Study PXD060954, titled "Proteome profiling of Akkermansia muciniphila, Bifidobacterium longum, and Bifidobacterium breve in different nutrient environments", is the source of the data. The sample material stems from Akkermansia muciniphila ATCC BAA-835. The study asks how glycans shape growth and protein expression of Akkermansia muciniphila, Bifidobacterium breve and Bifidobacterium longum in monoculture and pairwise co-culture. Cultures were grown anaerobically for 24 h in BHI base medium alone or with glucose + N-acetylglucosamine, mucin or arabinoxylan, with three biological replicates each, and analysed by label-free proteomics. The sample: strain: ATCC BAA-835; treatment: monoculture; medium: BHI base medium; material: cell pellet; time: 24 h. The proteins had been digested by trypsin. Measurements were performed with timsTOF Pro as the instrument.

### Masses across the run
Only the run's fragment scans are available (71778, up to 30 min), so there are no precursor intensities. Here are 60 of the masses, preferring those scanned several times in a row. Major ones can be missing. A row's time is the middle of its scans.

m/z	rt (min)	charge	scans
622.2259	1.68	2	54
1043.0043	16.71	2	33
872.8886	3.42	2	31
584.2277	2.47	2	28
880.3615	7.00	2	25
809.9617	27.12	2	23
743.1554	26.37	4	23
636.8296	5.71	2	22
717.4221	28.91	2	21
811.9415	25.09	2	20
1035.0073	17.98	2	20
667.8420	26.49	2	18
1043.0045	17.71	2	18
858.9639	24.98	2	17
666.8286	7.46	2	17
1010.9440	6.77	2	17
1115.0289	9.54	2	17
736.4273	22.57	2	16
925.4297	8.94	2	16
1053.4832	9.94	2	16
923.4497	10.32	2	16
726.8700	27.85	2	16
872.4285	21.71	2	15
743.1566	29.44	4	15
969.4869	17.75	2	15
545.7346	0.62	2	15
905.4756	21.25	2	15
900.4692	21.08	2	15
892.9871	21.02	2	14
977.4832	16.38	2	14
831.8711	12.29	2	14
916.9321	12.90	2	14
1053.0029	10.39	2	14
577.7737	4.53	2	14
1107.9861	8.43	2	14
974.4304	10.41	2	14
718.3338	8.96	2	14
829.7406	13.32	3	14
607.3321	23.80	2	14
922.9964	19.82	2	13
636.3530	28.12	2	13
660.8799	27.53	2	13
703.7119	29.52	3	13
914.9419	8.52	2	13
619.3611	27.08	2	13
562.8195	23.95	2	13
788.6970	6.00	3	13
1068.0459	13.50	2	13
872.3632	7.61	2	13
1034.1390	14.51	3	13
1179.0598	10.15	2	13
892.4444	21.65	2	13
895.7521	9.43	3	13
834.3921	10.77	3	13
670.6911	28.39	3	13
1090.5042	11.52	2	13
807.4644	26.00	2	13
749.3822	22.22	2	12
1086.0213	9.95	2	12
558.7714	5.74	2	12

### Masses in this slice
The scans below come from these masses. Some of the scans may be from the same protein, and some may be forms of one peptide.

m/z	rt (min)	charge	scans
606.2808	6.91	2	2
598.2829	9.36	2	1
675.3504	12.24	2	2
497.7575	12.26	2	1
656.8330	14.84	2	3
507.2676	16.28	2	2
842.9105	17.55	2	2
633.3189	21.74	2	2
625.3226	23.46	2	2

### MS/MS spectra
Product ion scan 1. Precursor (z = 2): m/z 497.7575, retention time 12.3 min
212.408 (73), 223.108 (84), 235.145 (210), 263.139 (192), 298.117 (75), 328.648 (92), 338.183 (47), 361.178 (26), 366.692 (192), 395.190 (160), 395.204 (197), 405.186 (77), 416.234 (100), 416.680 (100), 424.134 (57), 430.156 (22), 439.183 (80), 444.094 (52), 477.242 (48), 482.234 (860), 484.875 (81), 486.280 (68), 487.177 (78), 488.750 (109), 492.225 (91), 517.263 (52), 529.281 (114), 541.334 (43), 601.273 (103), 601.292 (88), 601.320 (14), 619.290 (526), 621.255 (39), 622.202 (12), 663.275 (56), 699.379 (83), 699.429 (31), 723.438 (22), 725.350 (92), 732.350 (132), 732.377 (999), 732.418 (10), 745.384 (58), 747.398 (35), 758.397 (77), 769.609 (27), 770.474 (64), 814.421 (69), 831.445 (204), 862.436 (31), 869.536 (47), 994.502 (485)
Peak labels: 732.377 y6, 482.234 y4, 619.290 y5, 994.502 prec, 235.145 a2, 831.445 y7, 395.204 y3, 263.139 b2, 366.692 y6 2+, 488.750 prec-H2O 2+, 814.421 y7-NH3, 338.183 int LHS
Plausible peptides:
* YVLHSYGR, probability 99%
Source protein: Acetylornithine and succinylornithine aminotransferase (Amuc_0872, B2UQH0)

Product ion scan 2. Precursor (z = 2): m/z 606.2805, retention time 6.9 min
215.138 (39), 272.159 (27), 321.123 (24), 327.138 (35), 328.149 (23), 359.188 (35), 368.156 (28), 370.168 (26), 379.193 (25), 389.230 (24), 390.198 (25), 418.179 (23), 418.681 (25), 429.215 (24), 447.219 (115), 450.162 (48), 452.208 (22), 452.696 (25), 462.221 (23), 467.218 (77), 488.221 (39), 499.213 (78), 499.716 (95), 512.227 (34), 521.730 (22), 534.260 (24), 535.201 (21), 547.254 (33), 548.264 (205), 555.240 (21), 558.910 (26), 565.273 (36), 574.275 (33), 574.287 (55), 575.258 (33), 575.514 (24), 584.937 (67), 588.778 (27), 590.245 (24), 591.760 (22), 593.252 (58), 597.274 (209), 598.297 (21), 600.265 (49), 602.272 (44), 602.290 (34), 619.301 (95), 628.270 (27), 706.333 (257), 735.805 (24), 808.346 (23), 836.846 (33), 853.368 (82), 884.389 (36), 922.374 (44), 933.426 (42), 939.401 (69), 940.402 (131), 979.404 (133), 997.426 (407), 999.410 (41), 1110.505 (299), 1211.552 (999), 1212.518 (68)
Peak labels: 1211.552 prec, 997.426 y10, 1110.505 y11, 706.333 y7, 597.274 prec-H2O 2+, 548.264 y5, 979.404 y10-H2O, 940.402 y9, 447.219 y4, 619.301 y6, 499.716 y10 2+ isotope, 853.368 y8, 499.213 y10 2+, 467.218 y10-CH4SO 2+, 593.252 b6, 602.272 y6-NH3, 933.426 y10-CH4SO, 215.138 b2, 359.188 b4, 272.159 b3, 390.198 y3, 418.179 y8-H2O 2+
Plausible peptides:
* TLGSM[+15.9949]SATGQDK, probability 99%
Source protein: Acetylornithine and succinylornithine aminotransferase (Amuc_0872, B2UQH0)

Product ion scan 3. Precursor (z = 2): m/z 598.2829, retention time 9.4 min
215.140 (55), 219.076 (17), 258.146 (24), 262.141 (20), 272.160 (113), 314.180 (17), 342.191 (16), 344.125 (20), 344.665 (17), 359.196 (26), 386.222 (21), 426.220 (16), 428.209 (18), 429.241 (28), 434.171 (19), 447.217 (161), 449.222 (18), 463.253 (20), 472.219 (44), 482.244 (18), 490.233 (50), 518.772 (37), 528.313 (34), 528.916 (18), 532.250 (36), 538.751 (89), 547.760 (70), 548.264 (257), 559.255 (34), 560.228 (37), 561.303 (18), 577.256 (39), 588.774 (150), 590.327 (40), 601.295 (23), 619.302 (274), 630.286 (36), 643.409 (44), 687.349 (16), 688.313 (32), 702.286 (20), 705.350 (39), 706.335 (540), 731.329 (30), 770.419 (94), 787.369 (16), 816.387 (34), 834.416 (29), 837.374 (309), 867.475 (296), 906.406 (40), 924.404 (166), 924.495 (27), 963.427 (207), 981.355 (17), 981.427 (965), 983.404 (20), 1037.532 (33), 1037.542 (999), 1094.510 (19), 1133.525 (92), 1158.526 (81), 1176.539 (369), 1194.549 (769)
Against scan 2, this peptide measures about 16.00 Da lighter. Recurring here: that scan's b2, b3, b4, y4, y5, y6 and y7. Shifted by that mass: that scan's b6 to 577.256, y8 to 837.374, y9 to 924.404, y10 to 981.427, y11 to 1094.510.
Peak labels: 981.427 y10, 706.335 y7, 837.374 y8, 619.302 y6, 548.264 y5, 963.427 y10-H2O, 924.404 y9, 447.217 y4, 272.160 b3, 538.751 y11-H2O 2+, 547.760 y11 2+, 215.140 b2, 490.233 b5, 472.219 b5-H2O, 906.406 y9-H2O, 577.256 b6, 630.286 b7-H2O, 559.255 b6-H2O, 688.313 y7-H2O, 731.329 b8-H2O, 359.196 b4, 258.146 int LGS, 601.295 y6-H2O, 262.141 y2, 1094.510 y11, 344.665 y7-H2O 2+
Plausible peptides:
* TLGSMSATGQDK, probability 99%
Source protein: Acetylornithine and succinylornithine aminotransferase (Amuc_0872, B2UQH0)

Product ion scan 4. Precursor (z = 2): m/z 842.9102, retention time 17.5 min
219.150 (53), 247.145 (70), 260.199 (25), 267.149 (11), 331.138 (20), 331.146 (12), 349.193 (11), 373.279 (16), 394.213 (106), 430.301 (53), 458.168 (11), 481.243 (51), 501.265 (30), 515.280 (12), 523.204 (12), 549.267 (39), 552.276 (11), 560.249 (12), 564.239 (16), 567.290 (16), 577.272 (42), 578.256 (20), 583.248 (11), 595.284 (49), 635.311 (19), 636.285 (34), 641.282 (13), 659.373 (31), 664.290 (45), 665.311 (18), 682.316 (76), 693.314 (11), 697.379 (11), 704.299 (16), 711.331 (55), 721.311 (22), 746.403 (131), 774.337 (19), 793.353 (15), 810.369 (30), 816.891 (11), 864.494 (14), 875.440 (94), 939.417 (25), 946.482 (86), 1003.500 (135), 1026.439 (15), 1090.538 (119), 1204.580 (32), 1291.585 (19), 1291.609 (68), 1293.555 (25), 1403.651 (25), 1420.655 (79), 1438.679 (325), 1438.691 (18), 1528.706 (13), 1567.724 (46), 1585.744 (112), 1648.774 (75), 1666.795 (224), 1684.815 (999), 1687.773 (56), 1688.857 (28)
Peak labels: 1684.815 prec, 1438.679 y14, 1003.500 y10, 746.403 y7, 1090.538 y11, 1585.744 y15, 394.213 b3, 875.440 y8, 946.482 y9, 1420.655 y14-H2O, 682.316 b6, 247.145 b2, 1291.609 y13, 711.331 y14-NH3 2+, 430.301 y4, 219.150 a2, 481.243 b4, 595.284 b5, 1567.724 y15-H2O, 577.272 b5-H2O, 1204.580 y12, 659.373 y6, 810.369 b8, 939.417 b9, 260.199 y2, 578.256 b5-NH3, 373.279 y3, 567.290 a5, 793.353 b8-NH3, 1026.439 b10
Plausible peptides:
* VFFSNSGAESNDGLIK, probability 99%
Source protein: Acetylornithine and succinylornithine aminotransferase (Amuc_0872, B2UQH0)

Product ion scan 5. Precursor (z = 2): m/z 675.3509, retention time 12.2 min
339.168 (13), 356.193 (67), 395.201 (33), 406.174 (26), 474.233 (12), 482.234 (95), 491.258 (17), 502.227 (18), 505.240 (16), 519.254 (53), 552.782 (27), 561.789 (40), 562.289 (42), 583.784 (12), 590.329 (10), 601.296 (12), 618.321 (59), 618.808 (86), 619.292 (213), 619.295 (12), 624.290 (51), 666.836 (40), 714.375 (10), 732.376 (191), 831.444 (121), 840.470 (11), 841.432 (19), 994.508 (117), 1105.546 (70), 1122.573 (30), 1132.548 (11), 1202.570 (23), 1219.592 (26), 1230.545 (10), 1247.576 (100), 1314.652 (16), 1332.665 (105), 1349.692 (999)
Against scan 1, this peptide measures about 355.19 Da heavier. The peaks in common include that scan's y3, y4, y5, y6 and y7. Moved by the same mass: scan 1's b2 to 618.321 (b5 here).
Peak labels: 1349.692 prec, 732.376 y6, 831.444 y7, 994.508 y8, 482.234 y4, 618.808 y10 2+, 1105.546 y9-NH3, 356.193 b3, 618.321 b5, 519.254 b4, 562.289 y9 2+ isotope, 666.836 prec-NH3 2+, 561.789 y9 2+, 395.201 y3, 1122.573 y9, 552.782 y9-H2O 2+, 406.174 int NQY, 1219.592 y10-NH3, 502.227 b4-NH3, 491.258 a4, 505.240 int NQYV, 339.168 b3-NH3, 619.295 y5, 601.296 b5-NH3, 714.375 b6-NH3, 590.329 a5
Plausible peptides:
* LNQYVLHSYGR, probability 99%
Source protein: Acetylornithine and succinylornithine aminotransferase (Amuc_0872, B2UQH0)

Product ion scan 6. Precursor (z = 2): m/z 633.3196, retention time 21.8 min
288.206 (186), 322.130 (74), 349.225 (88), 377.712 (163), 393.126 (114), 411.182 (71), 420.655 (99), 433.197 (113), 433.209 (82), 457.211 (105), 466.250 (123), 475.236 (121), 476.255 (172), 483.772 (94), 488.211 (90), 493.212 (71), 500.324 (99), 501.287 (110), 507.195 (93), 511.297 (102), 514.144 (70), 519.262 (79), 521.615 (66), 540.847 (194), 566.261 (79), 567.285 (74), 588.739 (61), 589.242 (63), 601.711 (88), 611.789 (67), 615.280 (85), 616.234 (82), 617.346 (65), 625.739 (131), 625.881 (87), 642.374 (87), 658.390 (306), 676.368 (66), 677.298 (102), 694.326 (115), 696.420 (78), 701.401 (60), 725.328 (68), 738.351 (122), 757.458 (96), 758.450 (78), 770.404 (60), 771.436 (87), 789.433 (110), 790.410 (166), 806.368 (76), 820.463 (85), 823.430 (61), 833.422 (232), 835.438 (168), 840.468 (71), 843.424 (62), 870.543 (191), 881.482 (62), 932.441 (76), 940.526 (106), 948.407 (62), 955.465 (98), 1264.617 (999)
Peak labels: 833.422 y7, 476.255 y4, 677.298 b6, 433.209 b4, 823.430 b8-CH4SO
Plausible peptides:
* IGFDPM[+15.9949]LPGFR, probability 90%
Source protein: Acetylornithine and succinylornithine aminotransferase (Amuc_0872, B2UQH0)

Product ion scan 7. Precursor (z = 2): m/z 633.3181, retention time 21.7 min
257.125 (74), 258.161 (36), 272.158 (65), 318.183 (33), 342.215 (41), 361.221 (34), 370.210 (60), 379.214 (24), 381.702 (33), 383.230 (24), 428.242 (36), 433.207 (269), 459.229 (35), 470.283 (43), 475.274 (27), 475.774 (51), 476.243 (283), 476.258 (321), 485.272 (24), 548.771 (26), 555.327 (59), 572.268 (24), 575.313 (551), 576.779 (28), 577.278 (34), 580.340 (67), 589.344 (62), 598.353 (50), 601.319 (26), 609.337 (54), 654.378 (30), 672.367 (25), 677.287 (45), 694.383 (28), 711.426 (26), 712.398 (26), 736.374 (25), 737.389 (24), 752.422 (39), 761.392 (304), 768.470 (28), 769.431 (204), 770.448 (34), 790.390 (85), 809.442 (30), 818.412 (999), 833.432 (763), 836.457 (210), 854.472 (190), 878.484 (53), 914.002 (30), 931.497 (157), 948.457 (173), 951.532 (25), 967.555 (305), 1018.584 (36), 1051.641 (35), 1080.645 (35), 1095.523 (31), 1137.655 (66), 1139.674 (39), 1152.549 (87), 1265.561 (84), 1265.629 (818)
The same precursor as scan 6 and at about the same time. The peaks in common include scan 6's b4, b6, y4 and y7.
Peak labels: 1265.629 prec, 833.432 y7, 476.258 y4, 433.207 b4, 769.431 y7-CH4SO, 948.457 y8, 1152.549 y10, 790.390 b7, 589.344 y5, 677.287 b6, 459.229 y4-NH3, 577.278 y10 2+ isotope, 318.183 b3, 1095.523 y9, 576.779 y10 2+, 601.319 prec-CH4SO 2+, 736.374 y6, 379.214 y3
Plausible peptides:
* IGFDPM[+15.9949]LPGFR, probability 99%
Source protein: Acetylornithine and succinylornithine aminotransferase (Amuc_0872, B2UQH0)
Further peaks fit a co-eluting peptide: AANIGKPTTLIGWVDSVR/3 at m/z 633.35, with 257.125 b3, 361.221 y3, 370.210 b4, 476.243 y4, 555.327 b6, 575.313 y5, 761.392 y6, 818.412 y7, 854.472 b9, 931.497 y8, 967.555 b10, 1080.645 b11, 1137.655 b12

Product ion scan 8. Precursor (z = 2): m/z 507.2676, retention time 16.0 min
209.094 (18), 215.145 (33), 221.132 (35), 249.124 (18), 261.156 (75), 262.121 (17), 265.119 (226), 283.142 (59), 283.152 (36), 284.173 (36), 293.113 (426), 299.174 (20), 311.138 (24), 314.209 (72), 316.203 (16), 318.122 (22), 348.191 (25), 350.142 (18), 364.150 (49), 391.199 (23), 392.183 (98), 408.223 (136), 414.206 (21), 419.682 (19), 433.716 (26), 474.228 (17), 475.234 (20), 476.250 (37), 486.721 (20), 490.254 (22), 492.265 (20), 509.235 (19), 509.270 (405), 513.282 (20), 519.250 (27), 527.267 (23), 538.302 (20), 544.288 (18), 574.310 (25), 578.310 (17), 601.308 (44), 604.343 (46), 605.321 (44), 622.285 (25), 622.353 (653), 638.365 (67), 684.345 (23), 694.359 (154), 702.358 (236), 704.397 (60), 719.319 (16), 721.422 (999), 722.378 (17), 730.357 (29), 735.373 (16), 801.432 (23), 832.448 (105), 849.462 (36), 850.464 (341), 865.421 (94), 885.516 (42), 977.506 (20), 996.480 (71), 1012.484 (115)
Peak labels: 721.422 y6, 622.353 y5, 293.113 b2, 509.270 y4, 850.464 y7, 265.119 a2, 408.223 y3, 832.448 y7-H2O, 392.183 b3, 261.156 y2, 314.209 int VLT, 704.397 y6-NH3, 604.343 y5-H2O, 605.321 y5-NH3, 476.250 int LTFN, 391.199 y3-NH3, 249.124 int TF, 735.373 b6-H2O
Plausible peptides:
* YEVLTFNK, probability 99%
Source protein: Acetylornithine and succinylornithine aminotransferase (Amuc_0872, B2UQH0)

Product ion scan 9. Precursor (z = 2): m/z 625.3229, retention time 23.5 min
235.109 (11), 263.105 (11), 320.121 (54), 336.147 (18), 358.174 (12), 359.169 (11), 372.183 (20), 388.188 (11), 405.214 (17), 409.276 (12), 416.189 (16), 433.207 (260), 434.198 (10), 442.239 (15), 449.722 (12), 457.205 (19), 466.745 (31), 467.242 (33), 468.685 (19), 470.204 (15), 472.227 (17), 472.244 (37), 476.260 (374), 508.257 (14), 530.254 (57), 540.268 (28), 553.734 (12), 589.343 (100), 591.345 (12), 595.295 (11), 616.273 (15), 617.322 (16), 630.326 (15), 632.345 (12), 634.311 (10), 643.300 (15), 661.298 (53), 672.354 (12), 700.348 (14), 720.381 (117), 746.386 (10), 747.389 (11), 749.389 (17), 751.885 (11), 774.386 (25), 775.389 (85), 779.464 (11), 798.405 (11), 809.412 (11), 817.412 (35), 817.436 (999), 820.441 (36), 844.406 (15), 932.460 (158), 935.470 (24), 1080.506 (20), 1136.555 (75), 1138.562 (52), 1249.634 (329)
Relative to scan 7, the neutral mass is about 15.99 Da lighter. The peaks in common include that scan's b4, y4 and y5. Shifted by that mass: that scan's b6 to 661.298, b7 to 774.386, y6 to 720.381, y7 to 817.436, y8 to 932.460.
Peak labels: 817.436 y7, 476.260 y4, 1249.634 prec, 433.207 b4, 932.460 y8, 720.381 y6, 589.343 y5, 1136.555 y10, 530.254 b5, 320.121 int GFD, 661.298 b6, 540.268 y9 2+, 774.386 b7, 405.214 a4, 746.386 a7
Plausible peptides:
* IGFDPMLPGFR, probability 99%
Source protein: Acetylornithine and succinylornithine aminotransferase (Amuc_0872, B2UQH0)

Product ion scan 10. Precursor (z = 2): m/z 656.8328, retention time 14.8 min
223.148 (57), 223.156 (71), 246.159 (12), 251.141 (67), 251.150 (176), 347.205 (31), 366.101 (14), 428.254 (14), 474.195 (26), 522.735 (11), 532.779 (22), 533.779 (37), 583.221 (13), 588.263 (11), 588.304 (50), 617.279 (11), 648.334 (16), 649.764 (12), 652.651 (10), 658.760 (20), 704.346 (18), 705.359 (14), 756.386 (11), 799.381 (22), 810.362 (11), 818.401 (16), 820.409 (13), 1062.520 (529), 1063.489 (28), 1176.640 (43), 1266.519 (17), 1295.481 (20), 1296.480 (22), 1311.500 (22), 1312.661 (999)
Peak labels: 1312.661 prec, 1062.520 y9, 251.150 b2, 223.156 a2, 588.304 y10 2+, 347.205 y3, 474.195 int PFND, 818.401 y7, 820.409 b7-NH3, 246.159 y2
Plausible peptides:
* HLPFNDLETAR, probability 99%
Source protein: Acetylornithine and succinylornithine aminotransferase (Amuc_0872, B2UQH0)

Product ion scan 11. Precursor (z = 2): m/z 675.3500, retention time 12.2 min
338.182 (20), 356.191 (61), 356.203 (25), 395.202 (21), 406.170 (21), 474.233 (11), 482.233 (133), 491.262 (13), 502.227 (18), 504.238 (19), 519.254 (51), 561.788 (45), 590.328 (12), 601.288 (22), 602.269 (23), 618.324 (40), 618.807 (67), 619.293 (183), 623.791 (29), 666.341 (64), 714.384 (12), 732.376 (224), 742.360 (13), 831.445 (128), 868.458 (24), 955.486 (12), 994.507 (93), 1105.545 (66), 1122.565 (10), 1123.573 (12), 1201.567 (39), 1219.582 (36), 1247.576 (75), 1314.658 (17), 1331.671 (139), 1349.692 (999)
Same precursor as scan 5 and at about the same time. The peaks in common include scan 5's y4, y5, y6, y7, y8, y9, y9 2+ and y10 2+.
Peak labels: 1349.692 prec, 732.376 y6, 619.293 y5, 482.233 y4, 831.445 y7, 994.507 y8, 618.807 y10 2+, 1105.545 y9-NH3, 666.341 prec-H2O 2+, 356.191 b3, 519.254 b4, 561.788 y9 2+, 618.324 b5, 1219.582 y10-NH3, 868.458 b7, 602.269 y5-NH3, 406.170 int NQY, 395.202 y3, 338.182 b3-H2O, 502.227 b4-NH3, 491.262 a4, 714.384 b6-NH3, 1123.573 y9 isotope, 590.328 a5, 1122.565 y9
Plausible peptides:
* LNQYVLHSYGR, probability 99%
Source protein: Acetylornithine and succinylornithine aminotransferase (Amuc_0872, B2UQH0)

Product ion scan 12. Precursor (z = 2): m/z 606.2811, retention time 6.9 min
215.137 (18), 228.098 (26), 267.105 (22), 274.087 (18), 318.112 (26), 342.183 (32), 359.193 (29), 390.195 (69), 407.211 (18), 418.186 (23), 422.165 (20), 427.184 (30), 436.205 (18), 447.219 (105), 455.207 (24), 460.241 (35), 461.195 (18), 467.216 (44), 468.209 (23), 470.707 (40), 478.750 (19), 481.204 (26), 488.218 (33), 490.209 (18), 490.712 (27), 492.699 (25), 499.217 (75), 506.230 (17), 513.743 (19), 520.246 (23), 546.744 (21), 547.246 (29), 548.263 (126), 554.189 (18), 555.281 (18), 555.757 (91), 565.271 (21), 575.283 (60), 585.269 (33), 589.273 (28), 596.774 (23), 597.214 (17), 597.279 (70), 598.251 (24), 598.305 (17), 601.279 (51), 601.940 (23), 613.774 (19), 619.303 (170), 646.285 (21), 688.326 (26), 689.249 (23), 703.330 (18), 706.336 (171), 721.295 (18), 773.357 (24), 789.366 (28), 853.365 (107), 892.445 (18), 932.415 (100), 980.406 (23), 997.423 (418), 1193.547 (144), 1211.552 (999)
The same precursor as scan 2 and at about the same time. Recurring here: that scan's y3, y4, y5, y6, y7, y8, y10 and y10 2+.
Peak labels: 1211.552 prec, 997.423 y10, 706.336 y7, 619.303 y6, 548.263 y5, 853.365 y8, 447.219 y4, 932.415 b10-H2O, 555.757 y11 2+, 499.217 y10 2+, 597.279 prec-H2O 2+, 390.195 y3, 467.216 y10-CH4SO 2+, 470.707 y9 2+, 488.218 b5-H2O, 427.184 y8 2+, 547.246 y11-NH3 2+, 359.193 b4, 490.712 y10-NH3 2+, 688.326 y7-H2O, 980.406 y10-NH3, 418.186 y8-H2O 2+, 646.285 b7-H2O, 546.744 y11-H2O 2+, 215.137 b2, 490.209 y10-H2O 2+, 506.230 b5
Plausible peptides:
* TLGSM[+15.9949]SATGQDK, probability 99%
Source protein: Acetylornithine and succinylornithine aminotransferase (Amuc_0872, B2UQH0)

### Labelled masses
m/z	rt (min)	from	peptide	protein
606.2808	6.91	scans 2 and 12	TLGSM[+15.9949]SATGQDK	Acetylornithine and succinylornithine aminotransferase (B2UQH0)
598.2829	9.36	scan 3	TLGSMSATGQDK	Acetylornithine and succinylornithine aminotransferase (B2UQH0)
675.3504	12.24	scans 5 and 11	LNQYVLHSYGR	Acetylornithine and succinylornithine aminotransferase (B2UQH0)
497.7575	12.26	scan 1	YVLHSYGR	Acetylornithine and succinylornithine aminotransferase (B2UQH0)
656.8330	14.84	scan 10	HLPFNDLETAR	Acetylornithine and succinylornithine aminotransferase (B2UQH0)
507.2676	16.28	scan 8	YEVLTFNK	Acetylornithine and succinylornithine aminotransferase (B2UQH0)
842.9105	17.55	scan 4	VFFSNSGAESNDGLIK	Acetylornithine and succinylornithine aminotransferase (B2UQH0)
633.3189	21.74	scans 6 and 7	IGFDPM[+15.9949]LPGFR	Acetylornithine and succinylornithine aminotransferase (B2UQH0)
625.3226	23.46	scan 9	IGFDPMLPGFR	Acetylornithine and succinylornithine aminotransferase (B2UQH0)

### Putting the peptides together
- Scans 1, 2, 3, 4, 5, 6, 7, 8, 9, 10, 11 and 12: 7 peptides of Acetylornithine and succinylornithine aminotransferase (Amuc_0872, B2UQH0). These scans cover residues 7-17, 98-113, 131-138, 144-155 and 158-179 of its 418 residues.